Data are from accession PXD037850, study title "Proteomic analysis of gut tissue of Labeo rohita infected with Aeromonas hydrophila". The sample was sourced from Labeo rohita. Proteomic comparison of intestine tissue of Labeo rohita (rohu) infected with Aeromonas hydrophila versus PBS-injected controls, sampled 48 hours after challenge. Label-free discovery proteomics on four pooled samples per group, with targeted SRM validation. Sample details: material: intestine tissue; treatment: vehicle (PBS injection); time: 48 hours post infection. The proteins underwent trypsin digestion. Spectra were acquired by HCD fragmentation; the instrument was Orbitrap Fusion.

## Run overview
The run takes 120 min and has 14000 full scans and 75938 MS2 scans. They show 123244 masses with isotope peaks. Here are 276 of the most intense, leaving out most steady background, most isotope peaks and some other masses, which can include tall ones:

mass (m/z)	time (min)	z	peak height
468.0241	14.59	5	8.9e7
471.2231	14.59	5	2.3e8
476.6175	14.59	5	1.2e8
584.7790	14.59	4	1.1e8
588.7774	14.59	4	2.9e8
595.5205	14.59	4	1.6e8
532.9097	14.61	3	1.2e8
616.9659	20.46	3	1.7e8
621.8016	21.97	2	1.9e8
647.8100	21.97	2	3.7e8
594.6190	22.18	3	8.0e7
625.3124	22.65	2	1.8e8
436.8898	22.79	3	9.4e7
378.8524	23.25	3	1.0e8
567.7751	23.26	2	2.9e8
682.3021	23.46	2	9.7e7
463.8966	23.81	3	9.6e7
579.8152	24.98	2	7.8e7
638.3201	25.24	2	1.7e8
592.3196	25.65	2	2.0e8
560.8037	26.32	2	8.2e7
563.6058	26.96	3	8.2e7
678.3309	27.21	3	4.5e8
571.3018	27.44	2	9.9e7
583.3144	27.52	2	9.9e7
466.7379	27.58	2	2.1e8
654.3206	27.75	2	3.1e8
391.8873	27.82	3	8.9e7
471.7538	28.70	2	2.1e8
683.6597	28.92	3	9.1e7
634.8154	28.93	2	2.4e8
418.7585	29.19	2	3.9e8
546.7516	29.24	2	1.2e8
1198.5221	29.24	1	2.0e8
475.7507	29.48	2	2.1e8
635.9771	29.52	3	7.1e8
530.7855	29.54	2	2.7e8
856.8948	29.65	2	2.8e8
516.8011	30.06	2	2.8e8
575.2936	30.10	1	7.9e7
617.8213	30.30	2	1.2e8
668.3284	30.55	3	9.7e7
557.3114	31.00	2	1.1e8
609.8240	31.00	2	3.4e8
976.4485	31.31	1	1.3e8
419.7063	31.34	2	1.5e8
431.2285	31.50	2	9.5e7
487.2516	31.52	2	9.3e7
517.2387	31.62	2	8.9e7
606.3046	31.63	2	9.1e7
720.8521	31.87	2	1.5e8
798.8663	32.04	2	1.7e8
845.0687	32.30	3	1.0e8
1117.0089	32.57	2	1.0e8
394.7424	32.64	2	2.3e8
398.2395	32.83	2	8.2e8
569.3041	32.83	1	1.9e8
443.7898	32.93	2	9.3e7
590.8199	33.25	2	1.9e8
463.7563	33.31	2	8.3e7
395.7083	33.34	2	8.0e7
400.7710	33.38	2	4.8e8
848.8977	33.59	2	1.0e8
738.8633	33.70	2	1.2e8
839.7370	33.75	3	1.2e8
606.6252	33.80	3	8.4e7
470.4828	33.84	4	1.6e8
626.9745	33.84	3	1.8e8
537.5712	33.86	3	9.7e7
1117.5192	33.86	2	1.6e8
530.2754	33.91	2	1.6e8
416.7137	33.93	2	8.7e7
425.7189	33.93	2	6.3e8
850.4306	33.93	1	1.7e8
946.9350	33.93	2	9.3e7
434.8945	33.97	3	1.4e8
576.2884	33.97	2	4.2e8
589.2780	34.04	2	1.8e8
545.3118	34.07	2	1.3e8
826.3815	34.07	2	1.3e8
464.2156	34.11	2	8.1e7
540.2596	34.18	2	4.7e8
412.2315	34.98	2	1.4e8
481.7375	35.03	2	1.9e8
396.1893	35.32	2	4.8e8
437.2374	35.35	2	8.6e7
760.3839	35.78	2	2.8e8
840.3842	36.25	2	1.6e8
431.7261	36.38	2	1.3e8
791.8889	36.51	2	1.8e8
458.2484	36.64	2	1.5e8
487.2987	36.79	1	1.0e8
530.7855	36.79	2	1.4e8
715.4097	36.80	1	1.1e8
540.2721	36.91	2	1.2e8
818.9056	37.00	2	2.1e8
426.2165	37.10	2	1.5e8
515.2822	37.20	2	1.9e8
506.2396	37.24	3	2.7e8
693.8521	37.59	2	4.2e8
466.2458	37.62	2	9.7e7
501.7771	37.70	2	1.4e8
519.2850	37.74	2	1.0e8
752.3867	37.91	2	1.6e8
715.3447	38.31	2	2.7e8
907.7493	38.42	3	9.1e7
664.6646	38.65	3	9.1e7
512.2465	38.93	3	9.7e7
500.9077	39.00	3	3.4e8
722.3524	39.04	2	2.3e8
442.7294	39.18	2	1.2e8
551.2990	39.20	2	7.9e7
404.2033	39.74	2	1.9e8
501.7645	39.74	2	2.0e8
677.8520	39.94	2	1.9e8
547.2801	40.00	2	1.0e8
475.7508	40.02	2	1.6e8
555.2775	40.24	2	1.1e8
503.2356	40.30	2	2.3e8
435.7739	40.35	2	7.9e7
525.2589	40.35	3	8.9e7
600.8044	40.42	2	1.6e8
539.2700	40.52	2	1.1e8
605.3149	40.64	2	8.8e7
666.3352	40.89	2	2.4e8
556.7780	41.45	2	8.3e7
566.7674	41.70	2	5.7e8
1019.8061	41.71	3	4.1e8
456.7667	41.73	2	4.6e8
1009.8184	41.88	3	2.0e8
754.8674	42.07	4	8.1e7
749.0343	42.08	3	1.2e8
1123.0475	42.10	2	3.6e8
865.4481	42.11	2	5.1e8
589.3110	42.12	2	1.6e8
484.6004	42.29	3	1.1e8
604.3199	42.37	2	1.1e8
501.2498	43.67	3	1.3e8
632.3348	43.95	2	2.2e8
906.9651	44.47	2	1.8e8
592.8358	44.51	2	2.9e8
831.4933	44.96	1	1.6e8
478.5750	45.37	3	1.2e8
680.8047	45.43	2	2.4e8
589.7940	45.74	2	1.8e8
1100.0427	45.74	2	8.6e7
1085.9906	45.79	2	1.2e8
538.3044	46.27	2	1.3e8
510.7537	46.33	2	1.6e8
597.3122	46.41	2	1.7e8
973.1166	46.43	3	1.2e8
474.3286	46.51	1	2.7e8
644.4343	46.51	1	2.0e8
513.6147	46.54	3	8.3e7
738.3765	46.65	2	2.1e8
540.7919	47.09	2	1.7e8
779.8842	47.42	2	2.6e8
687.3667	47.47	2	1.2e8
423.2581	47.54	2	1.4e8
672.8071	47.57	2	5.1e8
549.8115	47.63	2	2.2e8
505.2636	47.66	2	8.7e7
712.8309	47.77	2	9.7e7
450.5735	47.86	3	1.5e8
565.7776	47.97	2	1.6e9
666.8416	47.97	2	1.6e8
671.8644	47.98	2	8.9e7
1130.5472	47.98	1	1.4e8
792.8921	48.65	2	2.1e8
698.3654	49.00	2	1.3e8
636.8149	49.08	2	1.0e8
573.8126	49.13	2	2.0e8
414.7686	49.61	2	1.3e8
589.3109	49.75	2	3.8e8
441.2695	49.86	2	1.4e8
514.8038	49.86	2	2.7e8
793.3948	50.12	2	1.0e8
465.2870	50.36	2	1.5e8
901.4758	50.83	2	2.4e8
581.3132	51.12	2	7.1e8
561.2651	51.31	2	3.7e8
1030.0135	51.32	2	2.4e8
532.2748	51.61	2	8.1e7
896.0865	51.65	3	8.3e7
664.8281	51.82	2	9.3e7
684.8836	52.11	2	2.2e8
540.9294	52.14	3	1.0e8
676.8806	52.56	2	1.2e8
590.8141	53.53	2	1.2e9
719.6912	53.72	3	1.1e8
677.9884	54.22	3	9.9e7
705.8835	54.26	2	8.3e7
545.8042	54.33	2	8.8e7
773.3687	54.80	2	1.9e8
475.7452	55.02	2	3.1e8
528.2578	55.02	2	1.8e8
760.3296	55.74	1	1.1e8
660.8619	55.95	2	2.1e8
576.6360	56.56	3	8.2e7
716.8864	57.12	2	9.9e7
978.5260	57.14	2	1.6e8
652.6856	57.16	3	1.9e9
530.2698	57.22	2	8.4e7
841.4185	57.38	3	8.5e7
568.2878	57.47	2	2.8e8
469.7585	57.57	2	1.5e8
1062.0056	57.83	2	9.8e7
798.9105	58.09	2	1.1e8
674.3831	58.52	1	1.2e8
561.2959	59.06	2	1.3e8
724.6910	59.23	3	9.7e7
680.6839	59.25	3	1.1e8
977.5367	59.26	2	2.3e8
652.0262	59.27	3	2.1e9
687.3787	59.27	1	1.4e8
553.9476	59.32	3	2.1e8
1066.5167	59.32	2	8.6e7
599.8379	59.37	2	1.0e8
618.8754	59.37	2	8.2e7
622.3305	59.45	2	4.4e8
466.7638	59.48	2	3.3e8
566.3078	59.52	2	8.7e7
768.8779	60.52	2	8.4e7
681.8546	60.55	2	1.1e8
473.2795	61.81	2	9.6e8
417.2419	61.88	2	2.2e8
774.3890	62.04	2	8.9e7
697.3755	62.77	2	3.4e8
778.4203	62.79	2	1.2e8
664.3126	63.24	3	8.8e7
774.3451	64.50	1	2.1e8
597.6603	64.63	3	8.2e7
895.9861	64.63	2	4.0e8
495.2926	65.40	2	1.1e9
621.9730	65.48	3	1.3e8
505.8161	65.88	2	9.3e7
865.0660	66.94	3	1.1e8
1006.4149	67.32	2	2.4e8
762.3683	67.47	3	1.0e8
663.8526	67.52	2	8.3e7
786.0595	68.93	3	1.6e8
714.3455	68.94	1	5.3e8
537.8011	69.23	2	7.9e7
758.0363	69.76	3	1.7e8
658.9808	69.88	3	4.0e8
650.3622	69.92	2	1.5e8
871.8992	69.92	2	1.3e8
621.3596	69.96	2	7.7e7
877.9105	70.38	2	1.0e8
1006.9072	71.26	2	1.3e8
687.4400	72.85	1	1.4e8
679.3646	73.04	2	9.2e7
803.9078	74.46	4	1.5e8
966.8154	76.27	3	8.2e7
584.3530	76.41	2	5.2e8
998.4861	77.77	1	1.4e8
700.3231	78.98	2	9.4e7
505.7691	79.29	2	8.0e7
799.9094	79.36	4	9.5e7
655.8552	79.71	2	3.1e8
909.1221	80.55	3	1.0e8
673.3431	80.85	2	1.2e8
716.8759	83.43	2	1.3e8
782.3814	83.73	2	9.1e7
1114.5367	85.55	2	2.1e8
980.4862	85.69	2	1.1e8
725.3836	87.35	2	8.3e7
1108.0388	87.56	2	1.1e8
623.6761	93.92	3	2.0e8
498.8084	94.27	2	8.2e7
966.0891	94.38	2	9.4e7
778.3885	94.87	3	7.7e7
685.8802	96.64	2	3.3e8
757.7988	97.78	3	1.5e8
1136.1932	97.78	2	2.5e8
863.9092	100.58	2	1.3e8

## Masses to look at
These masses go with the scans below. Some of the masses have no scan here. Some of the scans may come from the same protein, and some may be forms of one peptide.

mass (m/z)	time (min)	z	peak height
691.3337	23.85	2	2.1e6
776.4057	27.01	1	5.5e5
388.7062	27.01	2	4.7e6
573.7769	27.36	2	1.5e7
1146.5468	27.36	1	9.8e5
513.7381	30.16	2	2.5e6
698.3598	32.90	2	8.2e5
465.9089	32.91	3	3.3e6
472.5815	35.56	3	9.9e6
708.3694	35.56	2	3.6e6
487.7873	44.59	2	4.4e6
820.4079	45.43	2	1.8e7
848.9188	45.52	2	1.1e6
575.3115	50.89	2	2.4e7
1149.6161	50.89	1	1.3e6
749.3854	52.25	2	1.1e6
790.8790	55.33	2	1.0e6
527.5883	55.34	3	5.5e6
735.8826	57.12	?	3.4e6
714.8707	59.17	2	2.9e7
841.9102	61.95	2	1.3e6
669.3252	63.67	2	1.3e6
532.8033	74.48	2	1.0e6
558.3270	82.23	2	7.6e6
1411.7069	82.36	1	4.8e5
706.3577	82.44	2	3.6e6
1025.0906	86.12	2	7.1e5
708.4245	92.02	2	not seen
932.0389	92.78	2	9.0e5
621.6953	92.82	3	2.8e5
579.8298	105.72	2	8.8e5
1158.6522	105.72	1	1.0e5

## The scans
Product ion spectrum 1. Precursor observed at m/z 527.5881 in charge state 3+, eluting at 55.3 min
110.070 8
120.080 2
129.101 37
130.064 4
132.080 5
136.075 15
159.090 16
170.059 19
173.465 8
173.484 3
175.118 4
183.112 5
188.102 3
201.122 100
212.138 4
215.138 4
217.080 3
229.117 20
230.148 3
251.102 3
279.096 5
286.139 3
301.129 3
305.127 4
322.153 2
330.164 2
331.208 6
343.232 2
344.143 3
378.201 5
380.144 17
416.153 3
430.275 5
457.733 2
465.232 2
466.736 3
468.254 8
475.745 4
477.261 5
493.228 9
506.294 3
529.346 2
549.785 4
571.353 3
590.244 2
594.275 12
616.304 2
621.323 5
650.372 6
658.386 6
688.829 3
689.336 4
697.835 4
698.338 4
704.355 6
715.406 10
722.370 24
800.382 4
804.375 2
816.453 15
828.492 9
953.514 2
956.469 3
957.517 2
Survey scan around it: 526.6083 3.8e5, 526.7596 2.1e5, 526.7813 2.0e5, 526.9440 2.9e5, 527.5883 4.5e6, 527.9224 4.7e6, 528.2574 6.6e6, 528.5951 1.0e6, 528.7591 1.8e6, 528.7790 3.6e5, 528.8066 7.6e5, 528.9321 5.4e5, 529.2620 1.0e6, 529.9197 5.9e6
Assigned peaks:
mz,ion
110.070,Imm-H
136.075,Imm-Y
159.090,Imm-W
175.118,y1
286.139,internal GEV
322.153,a2
331.208,y3
416.153,internal DYH
430.275,y4
468.254,y9-H2O++
477.261,y9++
529.346,y5
549.785,y10-H2O++
616.304,y11++
658.386,y6
688.829,y12-H2O++
689.336,y12-H2O++ isotope
697.835,y12++
698.338,y12++ isotope
715.406,y7
816.453,y8
953.514,y9
Putative peptide: WYDYHTGEVVGVR, probability 0.99

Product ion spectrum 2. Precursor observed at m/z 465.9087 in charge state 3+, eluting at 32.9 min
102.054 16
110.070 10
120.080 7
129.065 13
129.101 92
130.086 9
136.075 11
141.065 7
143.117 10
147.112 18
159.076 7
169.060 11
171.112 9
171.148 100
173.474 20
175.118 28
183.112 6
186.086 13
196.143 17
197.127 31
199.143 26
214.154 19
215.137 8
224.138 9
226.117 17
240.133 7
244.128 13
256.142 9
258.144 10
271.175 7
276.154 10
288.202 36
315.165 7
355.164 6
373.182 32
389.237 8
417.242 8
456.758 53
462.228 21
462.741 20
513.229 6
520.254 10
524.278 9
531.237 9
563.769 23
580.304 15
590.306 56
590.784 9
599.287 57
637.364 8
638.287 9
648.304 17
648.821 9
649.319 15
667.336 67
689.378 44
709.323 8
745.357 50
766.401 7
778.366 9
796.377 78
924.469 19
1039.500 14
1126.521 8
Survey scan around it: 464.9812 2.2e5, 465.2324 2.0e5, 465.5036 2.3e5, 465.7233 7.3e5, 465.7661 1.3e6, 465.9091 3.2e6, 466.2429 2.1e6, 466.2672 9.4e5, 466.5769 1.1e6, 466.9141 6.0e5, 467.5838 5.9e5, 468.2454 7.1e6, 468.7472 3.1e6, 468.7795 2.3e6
Assigned peaks:
mz,ion
102.054,Imm-E
136.075,Imm-Y
141.065,internal AS-H2O
143.117,internal VA-CO
159.076,internal AS
171.112,internal VA
171.148,a2
175.118,y1
199.143,b2
240.133,internal KE-H2O
244.128,internal DK
258.144,internal KE
271.175,y2-NH3
288.202,y2
417.242,y3
462.741,y7++
520.254,y8++
563.769,y9++
580.304,y4
599.287,y10++
648.821,y11++
649.319,y11++ isotope
667.336,y5
778.366,y6-H2O
796.377,y6
924.469,y7
1039.500,y8
1126.521,y9
Putative peptide: VVASDKESYELR, probability 0.99

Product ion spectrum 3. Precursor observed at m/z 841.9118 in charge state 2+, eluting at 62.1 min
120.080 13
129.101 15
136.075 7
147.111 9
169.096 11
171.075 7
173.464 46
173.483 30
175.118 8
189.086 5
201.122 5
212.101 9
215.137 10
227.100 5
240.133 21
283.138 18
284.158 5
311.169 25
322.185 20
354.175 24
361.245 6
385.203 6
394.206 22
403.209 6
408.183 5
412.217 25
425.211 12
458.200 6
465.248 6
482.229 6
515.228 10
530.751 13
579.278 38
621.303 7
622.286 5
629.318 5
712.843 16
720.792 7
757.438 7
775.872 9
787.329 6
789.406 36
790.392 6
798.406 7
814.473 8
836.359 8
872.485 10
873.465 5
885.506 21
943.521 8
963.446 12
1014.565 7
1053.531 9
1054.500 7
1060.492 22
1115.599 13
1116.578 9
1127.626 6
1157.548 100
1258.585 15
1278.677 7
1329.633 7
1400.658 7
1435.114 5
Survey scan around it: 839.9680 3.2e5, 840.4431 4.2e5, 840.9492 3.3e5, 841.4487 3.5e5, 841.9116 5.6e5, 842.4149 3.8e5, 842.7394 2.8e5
Assigned peaks:
mz,ion
120.080,Imm-F
169.096,internal PA
175.118,y1
212.101,b2
240.133,internal PAA
283.138,b3
311.169,internal PAAA
322.185,y2
354.175,b4
412.217,internal PAAAT
425.211,b5
482.229,y9++
530.751,y10++
579.278,y11++
775.872,y16-H2O++
963.446,y9
1060.492,y10
1157.548,y11
1258.585,y12
1329.633,y13
1400.658,y14
Putative peptide: [+43.0058]-APAAATPPPSSAPSDFR, probability 0.80

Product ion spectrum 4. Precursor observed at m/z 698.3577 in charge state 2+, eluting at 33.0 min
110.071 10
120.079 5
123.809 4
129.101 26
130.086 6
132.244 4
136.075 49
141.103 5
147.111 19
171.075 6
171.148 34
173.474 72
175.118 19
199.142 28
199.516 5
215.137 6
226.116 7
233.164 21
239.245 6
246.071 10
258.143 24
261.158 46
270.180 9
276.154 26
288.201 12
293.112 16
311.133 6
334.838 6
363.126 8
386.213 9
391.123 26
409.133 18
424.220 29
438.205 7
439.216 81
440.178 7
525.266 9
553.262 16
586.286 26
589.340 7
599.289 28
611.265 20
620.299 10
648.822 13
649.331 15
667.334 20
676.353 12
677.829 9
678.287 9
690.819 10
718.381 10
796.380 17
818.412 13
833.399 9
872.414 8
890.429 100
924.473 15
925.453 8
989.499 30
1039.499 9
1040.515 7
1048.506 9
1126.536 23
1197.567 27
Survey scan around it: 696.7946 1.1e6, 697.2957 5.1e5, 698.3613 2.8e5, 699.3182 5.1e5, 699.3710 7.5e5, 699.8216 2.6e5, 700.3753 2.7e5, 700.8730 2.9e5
Same neutral mass as scan 2, in a different charge state and at about the same time. Recurring here: scan 2's y2, y5, y6, y7, y8, y9, y10++ and y11++.
Assigned peaks:
mz,ion
136.075,Imm-Y
171.148,a2
175.118,y1
199.142,b2
258.143,internal VAS
270.180,b3
288.201,y2
599.289,y10++
648.822,y11++
649.331,y5-H2O
667.334,y5
796.380,y6
924.473,y7
1039.499,y8
1126.536,y9
1197.567,y10
Putative peptide: VVASDKESYELR, probability 0.99

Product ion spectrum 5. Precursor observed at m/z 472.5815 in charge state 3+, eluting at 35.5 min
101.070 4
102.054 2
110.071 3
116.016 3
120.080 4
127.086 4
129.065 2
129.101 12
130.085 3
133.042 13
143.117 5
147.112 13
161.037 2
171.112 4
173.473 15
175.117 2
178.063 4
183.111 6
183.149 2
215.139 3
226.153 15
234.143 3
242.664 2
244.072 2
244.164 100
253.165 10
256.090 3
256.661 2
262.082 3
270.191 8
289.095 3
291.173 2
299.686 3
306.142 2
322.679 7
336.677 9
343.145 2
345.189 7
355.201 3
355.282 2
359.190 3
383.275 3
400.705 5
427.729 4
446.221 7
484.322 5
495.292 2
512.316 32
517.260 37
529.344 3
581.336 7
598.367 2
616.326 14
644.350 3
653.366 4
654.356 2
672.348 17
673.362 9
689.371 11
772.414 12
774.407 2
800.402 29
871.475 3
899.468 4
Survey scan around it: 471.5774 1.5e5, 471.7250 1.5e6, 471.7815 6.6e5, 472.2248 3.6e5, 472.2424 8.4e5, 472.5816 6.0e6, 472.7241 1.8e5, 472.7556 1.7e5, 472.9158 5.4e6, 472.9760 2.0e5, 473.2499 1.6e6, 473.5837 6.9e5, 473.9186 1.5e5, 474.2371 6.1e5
Assigned peaks:
mz,ion
101.070,Imm-Q
102.054,Imm-E
127.086,b2-NH3++
129.101,y1-H2O
130.085,y1-NH3
133.042,Imm-C(cam)
143.117,internal VA-CO
147.112,y1
171.112,internal VA
226.153,y2-H2O
244.164,y2
253.165,b2-NH3
256.661,b4++
270.191,b2
289.095,internal C[+57.0215]Q
336.677,b5++
355.282,a3
359.190,y3
383.275,b3
400.705,b6++
446.221,y4
484.322,a4
495.292,b4-NH3
512.316,b4
517.260,y5
616.326,y6
644.350,a5
672.348,b5
772.414,a6
800.402,b6
871.475,a7
899.468,b7
Putative peptide: LRLEC[+57.0215]QVASDPK, probability 0.99

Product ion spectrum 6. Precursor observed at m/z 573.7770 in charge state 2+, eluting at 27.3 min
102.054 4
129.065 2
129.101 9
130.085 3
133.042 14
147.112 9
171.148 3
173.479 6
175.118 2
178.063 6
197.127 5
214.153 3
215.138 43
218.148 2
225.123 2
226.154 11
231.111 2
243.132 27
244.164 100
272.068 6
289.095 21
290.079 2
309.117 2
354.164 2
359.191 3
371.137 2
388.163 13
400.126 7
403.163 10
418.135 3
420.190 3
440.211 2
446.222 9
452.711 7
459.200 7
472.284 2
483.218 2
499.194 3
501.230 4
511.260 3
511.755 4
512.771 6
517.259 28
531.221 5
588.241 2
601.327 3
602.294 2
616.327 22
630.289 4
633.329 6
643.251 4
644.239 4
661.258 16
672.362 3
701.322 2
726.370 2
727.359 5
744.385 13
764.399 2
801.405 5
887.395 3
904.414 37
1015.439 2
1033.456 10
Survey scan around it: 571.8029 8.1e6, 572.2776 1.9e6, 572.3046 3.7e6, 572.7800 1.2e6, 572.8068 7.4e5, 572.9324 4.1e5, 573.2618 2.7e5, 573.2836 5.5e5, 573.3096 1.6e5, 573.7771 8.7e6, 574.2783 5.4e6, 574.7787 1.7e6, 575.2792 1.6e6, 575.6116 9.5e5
Compared with scan 5, this peptide measures about 269.18 Da lighter. Recurring here: that scan's y1, y2, y3, y4, y5 and y6. Shifted by that mass: that scan's b4 to 243.132 (b2 here), b5 to 403.163 (b3 here), b6 to 531.221 (b4 here), b7 to 630.289 (b5 here).
Assigned peaks:
mz,ion
102.054,Imm-E
129.101,y1-H2O
130.085,y1-NH3
133.042,Imm-C(cam)
147.112,y1
215.138,a2
225.123,b2-H2O
226.154,y2-H2O
243.132,b2
244.164,y2
272.068,internal EC[+57.0215]-H2O
289.095,internal C[+57.0215]Q
290.079,internal EC[+57.0215]
359.191,y3
388.163,internal C[+57.0215]QV
400.126,internal EC[+57.0215]Q-H2O
403.163,b3
418.135,internal EC[+57.0215]Q
446.222,y4
452.711,y8++
459.200,internal C[+57.0215]QVA
517.259,y5
531.221,b4
602.294,a5
616.327,y6
630.289,b5
701.322,b6
726.370,y7-H2O
727.359,y7-NH3
744.385,y7
887.395,y8-NH3
904.414,y8
1015.439,y9-H2O
1033.456,y9
Putative peptide: LEC[+57.0215]QVASDPK, probability 0.99

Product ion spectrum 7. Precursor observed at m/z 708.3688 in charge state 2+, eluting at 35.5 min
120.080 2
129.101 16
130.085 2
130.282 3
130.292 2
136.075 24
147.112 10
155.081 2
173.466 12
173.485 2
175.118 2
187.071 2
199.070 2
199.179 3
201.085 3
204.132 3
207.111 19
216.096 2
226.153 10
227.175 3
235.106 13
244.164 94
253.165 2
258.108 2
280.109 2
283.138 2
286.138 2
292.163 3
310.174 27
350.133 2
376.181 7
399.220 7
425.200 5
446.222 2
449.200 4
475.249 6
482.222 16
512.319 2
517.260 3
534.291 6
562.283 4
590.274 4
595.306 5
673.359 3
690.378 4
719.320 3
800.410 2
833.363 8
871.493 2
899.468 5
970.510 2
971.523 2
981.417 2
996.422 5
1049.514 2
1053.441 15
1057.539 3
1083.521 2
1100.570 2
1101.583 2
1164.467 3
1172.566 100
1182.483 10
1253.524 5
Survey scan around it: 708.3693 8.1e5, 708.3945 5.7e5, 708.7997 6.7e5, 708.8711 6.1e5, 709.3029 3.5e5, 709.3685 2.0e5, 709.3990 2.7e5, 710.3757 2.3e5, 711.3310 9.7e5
Same neutral mass as scan 5, at another charge and at about the same time. Recurring here: that scan's b4, b6, b7, y1, y2, y4 and y5.
Assigned peaks:
mz,ion
129.101,y1-H2O
130.085,y1-NH3
147.112,y1
226.153,y2-H2O
244.164,y2
253.165,b2-NH3
446.222,y4
512.319,b4
517.260,y5
800.410,b6
899.468,b7
970.510,b8
1057.539,b9
1172.566,b10
Putative peptide: LRLEC[+57.0215]QVASDPK, probability 0.99

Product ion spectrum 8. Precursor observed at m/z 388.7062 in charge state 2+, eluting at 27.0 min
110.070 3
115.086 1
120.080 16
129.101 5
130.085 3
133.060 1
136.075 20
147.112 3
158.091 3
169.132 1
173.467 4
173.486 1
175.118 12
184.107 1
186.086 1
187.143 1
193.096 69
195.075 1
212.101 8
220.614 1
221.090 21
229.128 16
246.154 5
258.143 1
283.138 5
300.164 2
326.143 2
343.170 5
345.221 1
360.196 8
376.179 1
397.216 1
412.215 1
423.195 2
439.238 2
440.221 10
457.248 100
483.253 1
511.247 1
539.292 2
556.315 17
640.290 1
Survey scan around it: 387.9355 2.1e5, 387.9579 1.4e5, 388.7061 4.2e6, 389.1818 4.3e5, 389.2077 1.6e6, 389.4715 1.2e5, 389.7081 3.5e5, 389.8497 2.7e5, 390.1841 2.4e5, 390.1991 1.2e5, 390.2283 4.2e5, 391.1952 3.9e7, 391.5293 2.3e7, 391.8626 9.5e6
Assigned peaks:
mz,ion
136.075,Imm-Y
158.091,y1-NH3
175.118,y1
184.107,internal PN-CO
186.086,internal NA
193.096,a2
212.101,internal PN
220.614,y4-NH3++
221.090,b2
229.128,y4++
246.154,y2
283.138,internal PNA
343.170,y3-NH3
360.196,y3
439.238,y4-H2O
440.221,y4-NH3
457.248,y4
539.292,y5-NH3
556.315,y5
Putative peptide: GYVPNAR, probability 0.99

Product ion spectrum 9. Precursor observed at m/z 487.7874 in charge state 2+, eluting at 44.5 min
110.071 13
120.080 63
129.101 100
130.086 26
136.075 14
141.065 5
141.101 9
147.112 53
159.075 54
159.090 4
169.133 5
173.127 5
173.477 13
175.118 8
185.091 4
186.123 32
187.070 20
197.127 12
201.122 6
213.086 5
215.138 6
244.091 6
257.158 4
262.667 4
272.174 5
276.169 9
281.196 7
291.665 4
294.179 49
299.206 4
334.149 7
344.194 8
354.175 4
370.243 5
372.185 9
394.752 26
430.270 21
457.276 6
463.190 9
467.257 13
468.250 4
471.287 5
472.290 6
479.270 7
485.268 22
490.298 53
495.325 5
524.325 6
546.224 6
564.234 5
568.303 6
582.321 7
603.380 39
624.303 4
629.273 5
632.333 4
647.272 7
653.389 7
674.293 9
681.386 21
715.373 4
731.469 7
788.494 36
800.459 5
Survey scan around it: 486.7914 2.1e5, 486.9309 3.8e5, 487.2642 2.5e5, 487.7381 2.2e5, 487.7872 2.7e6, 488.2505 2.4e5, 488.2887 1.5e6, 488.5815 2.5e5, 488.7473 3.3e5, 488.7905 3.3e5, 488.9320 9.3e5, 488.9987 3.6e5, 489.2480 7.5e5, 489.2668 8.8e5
Assigned peaks:
mz,ion
120.080,Imm-F
129.101,y1-H2O
130.086,y1-NH3
147.112,y1
159.075,a2
169.133,internal PV-CO
186.123,internal GK
187.070,b2
197.127,internal PV
244.091,b3
257.158,internal AGK
276.169,y2-H2O
291.665,b6++
294.179,y2
299.206,internal GKL
344.194,internal PVF
354.175,b4-H2O
370.243,internal AGKL
372.185,b4
394.752,y7++
430.270,y8++
457.276,a5
467.257,b5-H2O
472.290,y4-H2O
479.270,prec-NH3++
485.268,b5
490.298,y4
582.321,b6
603.380,y5
653.389,a7
681.386,b7
731.469,y6
788.494,y7
Putative peptide: DAGKLPVFK, probability 0.99

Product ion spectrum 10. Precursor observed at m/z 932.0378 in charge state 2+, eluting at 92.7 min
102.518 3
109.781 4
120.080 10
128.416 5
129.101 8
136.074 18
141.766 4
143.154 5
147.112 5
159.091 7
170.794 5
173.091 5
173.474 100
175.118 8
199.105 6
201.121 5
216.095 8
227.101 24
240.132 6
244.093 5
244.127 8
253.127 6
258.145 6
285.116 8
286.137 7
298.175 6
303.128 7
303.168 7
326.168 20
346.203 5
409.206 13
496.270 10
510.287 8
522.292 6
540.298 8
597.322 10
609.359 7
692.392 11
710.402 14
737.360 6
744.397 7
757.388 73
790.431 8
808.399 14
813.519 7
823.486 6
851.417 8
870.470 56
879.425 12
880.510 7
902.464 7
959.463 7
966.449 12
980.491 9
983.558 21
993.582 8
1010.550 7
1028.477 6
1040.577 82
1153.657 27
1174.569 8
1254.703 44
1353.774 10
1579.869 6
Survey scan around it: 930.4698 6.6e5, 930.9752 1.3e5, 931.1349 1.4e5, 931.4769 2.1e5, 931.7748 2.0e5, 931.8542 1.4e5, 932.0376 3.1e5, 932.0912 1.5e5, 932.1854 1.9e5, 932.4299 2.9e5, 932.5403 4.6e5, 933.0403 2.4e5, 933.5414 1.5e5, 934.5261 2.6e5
Assigned peaks:
mz,ion
175.118,y1
199.105,internal PE-CO
201.121,internal VT
216.095,internal GGT
227.101,internal PE
240.132,internal PAA
326.168,internal PEV
510.287,b5
540.298,internal PEVTL
597.322,internal PEVTLG
609.359,b6
692.392,b7-H2O
710.402,b7
757.388,y8
790.431,y16++
823.486,b8
870.470,y9
880.510,b9
983.558,y10
993.582,b10
1040.577,y11
1153.657,y12
1254.703,y13
1353.774,y14
1579.869,y16
Putative peptide: LGLPEVTLGILPAAGGTQR, probability 0.99

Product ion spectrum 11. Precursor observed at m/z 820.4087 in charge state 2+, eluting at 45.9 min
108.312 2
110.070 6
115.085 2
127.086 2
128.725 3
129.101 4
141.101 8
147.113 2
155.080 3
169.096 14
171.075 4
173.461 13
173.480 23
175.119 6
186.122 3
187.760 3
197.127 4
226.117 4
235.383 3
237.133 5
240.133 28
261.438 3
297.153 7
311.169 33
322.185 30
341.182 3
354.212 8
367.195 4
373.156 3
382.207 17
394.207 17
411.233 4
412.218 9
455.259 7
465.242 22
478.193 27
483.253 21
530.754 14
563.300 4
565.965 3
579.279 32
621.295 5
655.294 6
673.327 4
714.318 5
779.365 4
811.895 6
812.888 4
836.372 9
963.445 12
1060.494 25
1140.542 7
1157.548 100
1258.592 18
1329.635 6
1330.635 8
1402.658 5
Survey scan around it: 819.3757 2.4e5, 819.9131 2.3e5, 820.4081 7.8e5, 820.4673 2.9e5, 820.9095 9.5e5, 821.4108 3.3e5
Assigned peaks:
mz,ion
141.101,a2
169.096,b2
175.119,y1
240.133,b3
311.169,b4
322.185,y2
341.182,internal AATP
354.212,a5
367.195,internal ATPP
382.207,b5
412.218,internal PAAAT
455.259,a6
465.242,b6-H2O
483.253,b6
530.754,y10++
579.279,y11++
621.295,y5
779.365,y7
811.895,prec-NH3++
963.445,y9
1060.494,y10
1157.548,y11
1258.592,y12
1329.635,y13
1330.635,y13 isotope
Putative peptide: APAAATPPPSSAPSDFR, probability 0.99

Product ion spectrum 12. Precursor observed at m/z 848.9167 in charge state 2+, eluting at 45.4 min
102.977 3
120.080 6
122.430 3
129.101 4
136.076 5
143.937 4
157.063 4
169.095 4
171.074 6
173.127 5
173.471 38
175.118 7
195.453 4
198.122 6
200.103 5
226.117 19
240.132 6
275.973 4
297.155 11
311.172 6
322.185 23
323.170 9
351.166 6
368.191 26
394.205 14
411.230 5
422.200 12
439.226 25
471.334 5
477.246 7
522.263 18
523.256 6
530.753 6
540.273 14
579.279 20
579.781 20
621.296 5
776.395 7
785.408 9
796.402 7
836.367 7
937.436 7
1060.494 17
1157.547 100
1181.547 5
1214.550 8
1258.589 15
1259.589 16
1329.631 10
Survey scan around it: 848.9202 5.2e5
Relative to scan 11, this peptide measures about 57.02 Da heavier. Shared peaks include that scan's y2, y5, y10, y10++, y11, y11++, y12 and y13. Moved by the same mass: scan 11's b2 to 226.117, b3 to 297.155, b4 to 368.191, b5 to 439.226, b6 to 540.273.
Assigned peaks:
mz,ion
120.080,Imm-F
169.095,internal PA
175.118,y1
198.122,a2
226.117,b2
240.132,internal PAA
297.155,b3
322.185,y2
368.191,b4
411.230,a5
439.226,b5
522.263,b6-H2O
530.753,y10++
540.273,b6
579.279,y11++
579.781,y11++ isotope
621.296,y5
1060.494,y10
1157.547,y11
1258.589,y12
1259.589,y12 isotope
1329.631,y13
Putative peptide: [+57.0215]-APAAATPPPSSAPSDFR, probability 0.60

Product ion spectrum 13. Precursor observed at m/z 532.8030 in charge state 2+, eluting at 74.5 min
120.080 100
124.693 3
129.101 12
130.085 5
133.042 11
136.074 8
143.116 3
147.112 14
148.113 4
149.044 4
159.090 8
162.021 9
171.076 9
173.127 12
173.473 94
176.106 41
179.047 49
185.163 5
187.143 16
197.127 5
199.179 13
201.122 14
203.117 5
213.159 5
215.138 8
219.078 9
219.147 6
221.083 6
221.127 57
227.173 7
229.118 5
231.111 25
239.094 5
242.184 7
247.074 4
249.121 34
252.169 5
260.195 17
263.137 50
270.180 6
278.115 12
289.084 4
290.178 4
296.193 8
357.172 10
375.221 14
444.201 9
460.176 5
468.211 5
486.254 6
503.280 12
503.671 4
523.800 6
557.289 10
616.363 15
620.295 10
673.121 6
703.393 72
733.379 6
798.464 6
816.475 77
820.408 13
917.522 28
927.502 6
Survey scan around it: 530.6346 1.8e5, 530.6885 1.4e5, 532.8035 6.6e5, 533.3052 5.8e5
Assigned peaks:
mz,ion
120.080,Imm-F
129.101,y1-H2O
130.085,y1-NH3
147.112,y1
148.113,y1 isotope
173.127,internal LS-CO
187.143,internal TL-CO
197.127,internal TL-H2O
201.122,internal LS
215.138,internal TL
221.127,a2
229.118,internal DL
231.111,b2-H2O
242.184,y2-H2O
249.121,b2
260.195,y2
357.172,internal LQD
375.221,y3
486.254,y4-NH3
503.280,y4
616.363,y5
703.393,y6
798.464,y7-H2O
816.475,y7
917.522,y8
Putative peptide: FTLSLQDLK, probability 0.99

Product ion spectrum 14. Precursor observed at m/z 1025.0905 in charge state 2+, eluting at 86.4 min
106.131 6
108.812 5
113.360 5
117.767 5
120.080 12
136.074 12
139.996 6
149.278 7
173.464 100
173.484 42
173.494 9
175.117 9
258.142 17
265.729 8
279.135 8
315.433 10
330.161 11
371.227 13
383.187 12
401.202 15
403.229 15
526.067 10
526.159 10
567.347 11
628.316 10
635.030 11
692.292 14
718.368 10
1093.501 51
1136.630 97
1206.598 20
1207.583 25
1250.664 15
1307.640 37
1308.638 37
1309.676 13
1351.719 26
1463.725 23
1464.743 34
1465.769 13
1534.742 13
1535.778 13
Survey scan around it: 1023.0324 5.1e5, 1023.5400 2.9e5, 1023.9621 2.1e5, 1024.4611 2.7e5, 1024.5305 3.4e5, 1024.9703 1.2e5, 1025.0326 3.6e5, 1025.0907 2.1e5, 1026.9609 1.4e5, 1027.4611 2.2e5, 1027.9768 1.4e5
Assigned peaks:
mz,ion
175.117,y1
258.142,b3
371.227,b4
567.347,b6-H2O
1136.630,y11
1250.664,y12
1351.719,y13
Putative peptide: SVALITLTNPPVNALSSPVR, probability 0.90
Apparently also in the isolation window: AISELAGVTLPYDTVDEVR (2+), giving b4 401.202, y3 403.229, y6 718.368, y9 1093.501, y11 1307.640, y13 1463.725

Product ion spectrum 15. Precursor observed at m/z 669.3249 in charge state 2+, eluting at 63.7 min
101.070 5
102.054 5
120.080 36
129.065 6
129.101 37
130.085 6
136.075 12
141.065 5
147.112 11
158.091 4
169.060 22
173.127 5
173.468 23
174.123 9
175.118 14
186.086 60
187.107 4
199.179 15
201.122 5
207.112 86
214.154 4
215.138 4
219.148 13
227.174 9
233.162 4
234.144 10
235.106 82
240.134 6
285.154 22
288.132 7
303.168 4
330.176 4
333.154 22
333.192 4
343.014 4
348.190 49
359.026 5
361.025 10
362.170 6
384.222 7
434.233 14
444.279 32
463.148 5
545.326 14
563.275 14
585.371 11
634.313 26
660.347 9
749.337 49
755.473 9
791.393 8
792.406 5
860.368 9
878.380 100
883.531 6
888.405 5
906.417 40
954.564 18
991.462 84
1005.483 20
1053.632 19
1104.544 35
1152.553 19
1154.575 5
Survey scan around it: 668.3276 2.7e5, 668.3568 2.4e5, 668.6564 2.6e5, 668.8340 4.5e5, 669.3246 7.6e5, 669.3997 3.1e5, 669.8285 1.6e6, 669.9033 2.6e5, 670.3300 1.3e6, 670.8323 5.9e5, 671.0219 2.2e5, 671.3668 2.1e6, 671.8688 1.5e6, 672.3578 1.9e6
Assigned peaks:
mz,ion
101.070,Imm-Q
120.080,Imm-F
129.101,y1-H2O
130.085,y1-NH3
147.112,y1
158.091,a2
169.060,b2-NH3
186.086,b2
234.144,y2
333.154,b3
362.170,internal FVD
444.279,y4
463.148,internal DMDT
545.326,y5
660.347,y6
791.393,y7
888.405,y8-H2O
906.417,y8
1005.483,y9
1152.553,y10
Putative peptide: GQFVDMDTPLSK, probability 0.99
Apparently also in the isolation window: SFLLEDAETASR (2+), giving y1 175.118, b2 235.106, b3 348.190, y4 434.233, y5 563.275, y6 634.313, y7 749.337, y8 878.380, y9 991.462, y10 1104.544

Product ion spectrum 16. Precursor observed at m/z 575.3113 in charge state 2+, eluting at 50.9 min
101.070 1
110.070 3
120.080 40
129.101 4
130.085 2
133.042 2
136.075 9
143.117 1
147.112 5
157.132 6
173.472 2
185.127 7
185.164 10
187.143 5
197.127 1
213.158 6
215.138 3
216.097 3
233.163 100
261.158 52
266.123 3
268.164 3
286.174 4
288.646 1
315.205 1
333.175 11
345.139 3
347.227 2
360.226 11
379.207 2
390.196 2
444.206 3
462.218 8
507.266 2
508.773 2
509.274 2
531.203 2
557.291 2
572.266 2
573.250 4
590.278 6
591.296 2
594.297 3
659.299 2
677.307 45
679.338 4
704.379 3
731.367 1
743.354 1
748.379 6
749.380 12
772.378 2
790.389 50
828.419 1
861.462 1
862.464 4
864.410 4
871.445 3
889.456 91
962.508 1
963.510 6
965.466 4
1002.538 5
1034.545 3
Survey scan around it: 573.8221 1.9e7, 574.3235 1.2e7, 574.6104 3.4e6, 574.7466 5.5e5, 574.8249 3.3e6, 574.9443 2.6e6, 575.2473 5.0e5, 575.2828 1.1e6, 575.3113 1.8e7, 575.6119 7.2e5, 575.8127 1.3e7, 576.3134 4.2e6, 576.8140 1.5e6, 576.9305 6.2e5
Assigned peaks:
mz,ion
101.070,Imm-Q
120.080,Imm-F
129.101,y1-H2O
130.085,y1-NH3
147.112,y1
185.164,internal IV-CO
213.158,internal IV
216.097,internal SQ
233.163,a2
261.158,b2
333.175,y3
345.139,internal SQE
360.226,b3
444.206,y4-H2O
462.218,y4
572.266,y5-H2O
573.250,y5-NH3
590.278,y5
659.299,y6-H2O
677.307,y6
772.378,y7-H2O
790.389,y7
871.445,y8-H2O
889.456,y8
1002.538,y9
Putative peptide: FIVLSQEGEK, probability 0.99
Apparently also in the isolation window: IATLASSLEGGK (2+), giving b2 185.127, b3 286.174, y4 390.196, y8 748.379, y9 861.462, y10 962.508

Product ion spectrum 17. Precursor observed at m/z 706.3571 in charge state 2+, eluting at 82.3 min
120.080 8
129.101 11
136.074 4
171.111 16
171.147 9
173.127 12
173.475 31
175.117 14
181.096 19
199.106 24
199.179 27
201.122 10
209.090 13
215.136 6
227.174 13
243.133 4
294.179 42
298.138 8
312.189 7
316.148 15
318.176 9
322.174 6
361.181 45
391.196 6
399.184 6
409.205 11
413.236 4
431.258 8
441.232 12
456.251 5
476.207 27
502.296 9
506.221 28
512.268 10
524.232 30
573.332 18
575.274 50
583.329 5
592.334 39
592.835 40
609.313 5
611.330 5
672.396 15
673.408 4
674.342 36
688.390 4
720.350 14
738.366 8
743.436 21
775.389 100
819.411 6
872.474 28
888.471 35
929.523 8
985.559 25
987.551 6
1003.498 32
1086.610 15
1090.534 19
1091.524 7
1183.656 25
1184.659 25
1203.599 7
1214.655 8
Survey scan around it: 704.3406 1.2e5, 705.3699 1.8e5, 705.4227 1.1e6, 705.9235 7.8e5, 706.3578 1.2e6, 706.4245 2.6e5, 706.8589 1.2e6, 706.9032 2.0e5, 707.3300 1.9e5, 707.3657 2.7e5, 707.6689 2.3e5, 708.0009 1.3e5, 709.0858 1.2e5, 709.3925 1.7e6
Assigned peaks:
mz,ion
173.127,internal LS-CO
175.117,y1
181.096,a2
201.122,internal LS
209.090,b2
215.136,internal IT
294.179,a3
298.138,internal LSD-H2O
316.148,internal LSD
322.174,b3
361.181,y3
391.196,b4-H2O
409.205,b4
476.207,y4
506.221,b5-H2O
524.232,b5
575.274,y5
674.342,y6
720.350,b7-H2O
738.366,b7
775.389,y7
819.411,b8-H2O
888.471,y8
1003.498,y9
1090.534,y10
1091.524,b11-NH3
Putative peptide: [-17.0265]-QPLSDITVVDGER, probability 0.99
Apparently also in the isolation window: ILPTLEAVAALGNK (2+), giving b2 227.174, y3 318.176, y4 431.258, y5 502.296, y6 573.332, y7 672.396, y8 743.436, y9 872.474, y10 985.559, y11 1086.610, y12 1183.656

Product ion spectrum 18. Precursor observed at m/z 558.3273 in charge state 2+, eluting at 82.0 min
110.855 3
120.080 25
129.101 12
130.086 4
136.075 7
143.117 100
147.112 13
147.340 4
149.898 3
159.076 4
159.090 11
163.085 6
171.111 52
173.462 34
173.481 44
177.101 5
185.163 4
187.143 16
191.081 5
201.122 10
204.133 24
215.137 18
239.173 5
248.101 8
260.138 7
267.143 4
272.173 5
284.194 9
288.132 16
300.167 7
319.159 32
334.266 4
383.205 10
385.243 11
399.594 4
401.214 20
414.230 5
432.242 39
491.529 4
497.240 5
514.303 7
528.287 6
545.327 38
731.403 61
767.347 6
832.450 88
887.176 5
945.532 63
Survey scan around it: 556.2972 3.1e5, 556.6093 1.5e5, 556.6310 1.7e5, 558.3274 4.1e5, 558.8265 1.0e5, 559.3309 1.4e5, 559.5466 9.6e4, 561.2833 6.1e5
Assigned peaks:
mz,ion
129.101,y1-H2O
130.086,y1-NH3
143.117,a2
147.112,y1
159.090,Imm-W
171.111,b2
187.143,internal IT-CO
204.133,y2
215.137,internal IT
260.138,internal TW-CO
272.173,internal WI-CO
284.194,b3
288.132,internal TW
300.167,internal WI
319.159,y3
383.205,internal ITW-H2O
385.243,b4
401.214,internal ITW
414.230,y4-H2O
432.242,y4
545.327,y5
731.403,y6
832.450,y7
945.532,y8
Putative peptide: AVITWILDGK, probability 0.99

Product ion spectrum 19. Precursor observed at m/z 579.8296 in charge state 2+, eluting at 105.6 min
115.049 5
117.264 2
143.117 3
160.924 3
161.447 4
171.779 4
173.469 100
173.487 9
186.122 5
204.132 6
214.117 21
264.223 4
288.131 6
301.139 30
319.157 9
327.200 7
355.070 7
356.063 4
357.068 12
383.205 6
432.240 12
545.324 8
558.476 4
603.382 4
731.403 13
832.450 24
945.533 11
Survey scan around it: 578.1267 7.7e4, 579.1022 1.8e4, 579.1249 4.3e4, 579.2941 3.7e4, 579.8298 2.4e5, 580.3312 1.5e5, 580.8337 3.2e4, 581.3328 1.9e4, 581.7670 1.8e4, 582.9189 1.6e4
Against scan 18, the neutral mass is about 43.00 Da heavier. Recurring here: scan 18's y2, y3, y4, y5, y6, y7 and y8. Shifted by that mass: that scan's b2 to 214.117, b3 to 327.200.
Assigned peaks:
mz,ion
115.049,b1
186.122,a2
204.132,y2
214.117,b2
319.157,y3
327.200,b3
432.240,y4
545.324,y5
731.403,y6
832.450,y7
945.533,y8
Putative peptide: [+43.0058]-AVITWILDGK, probability 0.85

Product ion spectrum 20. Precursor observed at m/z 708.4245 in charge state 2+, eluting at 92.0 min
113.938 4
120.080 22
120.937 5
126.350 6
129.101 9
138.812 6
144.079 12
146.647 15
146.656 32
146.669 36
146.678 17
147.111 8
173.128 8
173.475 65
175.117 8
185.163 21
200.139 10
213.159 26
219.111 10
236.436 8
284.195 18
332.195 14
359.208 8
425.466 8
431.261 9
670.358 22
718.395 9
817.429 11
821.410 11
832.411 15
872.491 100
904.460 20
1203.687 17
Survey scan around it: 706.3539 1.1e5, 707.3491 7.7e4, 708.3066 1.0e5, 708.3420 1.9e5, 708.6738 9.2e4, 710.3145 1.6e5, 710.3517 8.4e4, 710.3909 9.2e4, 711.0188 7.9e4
Assigned peaks:
mz,ion
120.080,Imm-F
175.117,y1
185.163,a2
213.159,b2
284.195,b3
332.195,internal LAF
431.261,b4
872.491,y8
1203.687,y11
Putative peptide: VLAFLPAPVLYGR, probability 0.90

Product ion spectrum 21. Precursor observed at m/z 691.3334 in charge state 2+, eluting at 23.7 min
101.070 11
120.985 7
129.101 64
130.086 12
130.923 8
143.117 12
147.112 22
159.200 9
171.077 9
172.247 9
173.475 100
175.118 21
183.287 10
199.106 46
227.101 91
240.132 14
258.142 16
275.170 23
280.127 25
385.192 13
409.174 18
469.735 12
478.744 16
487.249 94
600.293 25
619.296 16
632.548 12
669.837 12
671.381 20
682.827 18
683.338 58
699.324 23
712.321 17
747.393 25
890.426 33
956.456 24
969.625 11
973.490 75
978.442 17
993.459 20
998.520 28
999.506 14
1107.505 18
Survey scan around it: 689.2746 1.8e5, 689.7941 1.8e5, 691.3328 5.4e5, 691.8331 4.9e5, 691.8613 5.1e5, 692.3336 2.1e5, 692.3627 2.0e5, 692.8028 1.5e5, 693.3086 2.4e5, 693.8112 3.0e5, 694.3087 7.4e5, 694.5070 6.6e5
Assigned peaks:
mz,ion
101.070,Imm-Q
129.101,y1-H2O
130.086,y1-NH3
147.112,y1
258.142,y2-NH3
275.170,y2
280.127,b3
409.174,b4
478.744,y8-NH3++
487.249,y8++
600.293,y10++
619.296,y5
682.827,prec-NH3++
699.324,internal PEKTNE
747.393,y6
956.456,y8-NH3
973.490,y8
978.442,b9
1107.505,b10
Putative peptide: [-17.0265]-QAPEPEKTNEQK, probability 0.99

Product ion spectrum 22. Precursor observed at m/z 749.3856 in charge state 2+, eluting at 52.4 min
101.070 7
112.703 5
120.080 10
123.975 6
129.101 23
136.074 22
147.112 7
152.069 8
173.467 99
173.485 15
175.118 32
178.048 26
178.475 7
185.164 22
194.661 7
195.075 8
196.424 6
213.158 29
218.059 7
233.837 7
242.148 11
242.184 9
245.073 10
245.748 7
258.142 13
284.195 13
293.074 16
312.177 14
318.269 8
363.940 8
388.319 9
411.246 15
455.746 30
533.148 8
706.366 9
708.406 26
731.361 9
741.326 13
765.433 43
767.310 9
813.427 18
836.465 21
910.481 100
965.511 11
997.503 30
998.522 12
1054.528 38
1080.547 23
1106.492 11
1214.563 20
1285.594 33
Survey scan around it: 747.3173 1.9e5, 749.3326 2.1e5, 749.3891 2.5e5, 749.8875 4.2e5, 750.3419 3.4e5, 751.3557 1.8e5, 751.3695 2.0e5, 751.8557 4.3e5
Assigned peaks:
mz,ion
101.070,Imm-Q
175.118,y1
185.164,a2
213.158,b2
284.195,b3
455.746,y7++
813.427,y6
910.481,y7
997.503,y8
1054.528,y9
1214.563,y10
1285.594,y11
Putative peptide: LVAC[+57.0215]GSPPVQQWR, probability 0.99

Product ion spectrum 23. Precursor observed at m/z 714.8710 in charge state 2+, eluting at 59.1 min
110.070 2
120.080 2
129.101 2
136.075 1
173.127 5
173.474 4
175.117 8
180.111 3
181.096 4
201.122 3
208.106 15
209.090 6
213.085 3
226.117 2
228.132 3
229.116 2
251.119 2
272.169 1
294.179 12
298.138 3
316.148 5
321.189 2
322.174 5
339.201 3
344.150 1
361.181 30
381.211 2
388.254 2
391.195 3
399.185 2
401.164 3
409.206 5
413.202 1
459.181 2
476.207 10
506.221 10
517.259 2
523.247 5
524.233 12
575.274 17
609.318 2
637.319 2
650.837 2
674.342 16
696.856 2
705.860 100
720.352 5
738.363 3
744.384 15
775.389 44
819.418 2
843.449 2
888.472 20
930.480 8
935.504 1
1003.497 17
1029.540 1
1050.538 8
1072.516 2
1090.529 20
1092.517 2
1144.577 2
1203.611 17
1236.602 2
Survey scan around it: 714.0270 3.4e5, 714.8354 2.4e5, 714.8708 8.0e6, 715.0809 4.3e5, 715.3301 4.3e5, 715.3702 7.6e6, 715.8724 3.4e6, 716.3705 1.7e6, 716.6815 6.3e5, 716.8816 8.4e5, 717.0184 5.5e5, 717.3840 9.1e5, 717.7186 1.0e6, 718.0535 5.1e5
Against scan 17, the neutral mass is about 17.03 Da heavier. Recurring here: scan 17's y3, y4, y5, y6, y7, y8, y9 and y10. Shifted by that mass: scan 17's b2 to 226.117, b3 to 339.201.
Assigned peaks:
mz,ion
173.127,internal LS-CO
175.117,y1
201.122,internal LS
208.106,b2-H2O
209.090,b2-NH3
226.117,b2
229.116,internal DI
298.138,internal LSD-H2O
316.148,internal LSD
321.189,b3-H2O
322.174,b3-NH3
339.201,b3
344.150,y3-NH3
361.181,y3
401.164,internal VDGE
409.206,b4-NH3
413.202,internal PLSD
459.181,y4-NH3
476.207,y4
523.247,b5-H2O
524.233,b5-NH3
575.274,y5
637.319,b6-NH3
650.837,y12++
674.342,y6
705.860,prec-H2O++
738.363,b7-NH3
775.389,y7
888.472,y8
935.504,b9-H2O
1003.497,y9
1050.538,b10-H2O
1072.516,y10-H2O
1090.529,y10
1203.611,y11
1236.602,b12-H2O
Putative peptide: QPLSDITVVDGER, probability 0.99

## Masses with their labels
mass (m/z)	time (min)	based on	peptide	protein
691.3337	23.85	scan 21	[-17.0265]-QAPEPEKTNEQK	Myosin light chain kinase, smooth muscle (A0A498NP17)
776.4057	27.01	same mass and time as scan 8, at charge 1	GYVPNAR	Maltase (A0A498P211)
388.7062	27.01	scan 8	GYVPNAR	Maltase (A0A498P211)
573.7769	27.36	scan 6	LEC[+57.0215]QVASDPK	Myosin light chain kinase, smooth muscle (A0A498NP17)
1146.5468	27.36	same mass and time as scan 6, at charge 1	LEC[+57.0215]QVASDPK	Myosin light chain kinase, smooth muscle (A0A498NP17)
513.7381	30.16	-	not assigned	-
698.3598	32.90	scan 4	VVASDKESYELR	60S ribosomal protein L22-like 1 (A0ABQ8LFD9)
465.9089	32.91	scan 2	VVASDKESYELR	60S ribosomal protein L22-like 1 (A0ABQ8LFD9)
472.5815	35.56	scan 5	LRLEC[+57.0215]QVASDPK	Myosin light chain kinase, smooth muscle (A0A498NP17)
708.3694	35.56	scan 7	LRLEC[+57.0215]QVASDPK	Myosin light chain kinase, smooth muscle (A0A498NP17)
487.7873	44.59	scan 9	DAGKLPVFK	Myosin light chain kinase, smooth muscle (A0A498NP17)
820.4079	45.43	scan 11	APAAATPPPSSAPSDFR	Myosin light chain kinase, smooth muscle (A0A498NP17)
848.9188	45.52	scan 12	[+57.0215]-APAAATPPPSSAPSDFR (uncertain)	Myosin light chain kinase, smooth muscle (A0A498NP17), if the peptide is right
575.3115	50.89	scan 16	FIVLSQEGEK	Myosin light chain kinase, smooth muscle (A0A498NP17)
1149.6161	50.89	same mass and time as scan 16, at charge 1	FIVLSQEGEK	Myosin light chain kinase, smooth muscle (A0A498NP17)
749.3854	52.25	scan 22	LVAC[+57.0215]GSPPVQQWR	Peroxisomal bifunctional enzyme (A0ABQ8MCD5)
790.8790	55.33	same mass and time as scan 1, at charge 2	WYDYHTGEVVGVR	Maltase (A0A498P211)
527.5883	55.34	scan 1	WYDYHTGEVVGVR	Maltase (A0A498P211)
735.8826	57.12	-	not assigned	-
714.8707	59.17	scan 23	QPLSDITVVDGER	Myosin light chain kinase, smooth muscle (A0A498NP17)
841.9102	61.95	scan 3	[+43.0058]-APAAATPPPSSAPSDFR (uncertain)	Myosin light chain kinase, smooth muscle (A0A498NP17), if the peptide is right
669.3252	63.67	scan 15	GQFVDMDTPLSK	a variant or close relative of Maltase (A0A498P211)
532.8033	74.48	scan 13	FTLSLQDLK	Peroxisomal bifunctional enzyme (A0ABQ8MCD5)
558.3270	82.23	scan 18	AVITWILDGK	Myosin light chain kinase, smooth muscle (A0A498NP17)
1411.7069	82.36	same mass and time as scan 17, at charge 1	[-17.0265]-QPLSDITVVDGER	Myosin light chain kinase, smooth muscle (A0A498NP17)
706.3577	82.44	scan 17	[-17.0265]-QPLSDITVVDGER	Myosin light chain kinase, smooth muscle (A0A498NP17)
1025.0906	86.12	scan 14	SVALITLTNPPVNALSSPVR	Peroxisomal bifunctional enzyme (A0ABQ8MCD5)
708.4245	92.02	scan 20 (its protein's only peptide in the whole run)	VLAFLPAPVLYGR	Solute carrier organic anion transporter family member (A0A498LGC6) (rests on one peptide)
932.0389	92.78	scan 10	LGLPEVTLGILPAAGGTQR	Peroxisomal bifunctional enzyme (A0ABQ8MCD5)
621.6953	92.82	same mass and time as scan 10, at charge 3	LGLPEVTLGILPAAGGTQR	Peroxisomal bifunctional enzyme (A0ABQ8MCD5)
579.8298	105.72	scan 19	[+43.0058]-AVITWILDGK	Myosin light chain kinase, smooth muscle (A0A498NP17)
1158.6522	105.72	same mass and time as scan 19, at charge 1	[+43.0058]-AVITWILDGK	Myosin light chain kinase, smooth muscle (A0A498NP17)

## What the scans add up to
- Scans 1, 8 and 15: 3 peptides of Maltase (ROHU_001306, A0A498P211) or of its close relatives.
- Scans 5, 6, 7, 9, 11, 16, 17, 18, 19, 21 and 23: 8 peptides of Myosin light chain kinase, smooth muscle (ROHU_036044, A0A498NP17). These scans cover residues 43-59, 66-77, 164-207 and 214-223 of its 909 residues. Scans 3 and 12 may belong here too.
- Scans 10, 13, 14 and 22: 4 peptides of Peroxisomal bifunctional enzyme (H4Q32_008116, A0ABQ8MCD5). These scans cover residues 10-29, 119-137, 361-369 and 697-709 of its 719 residues.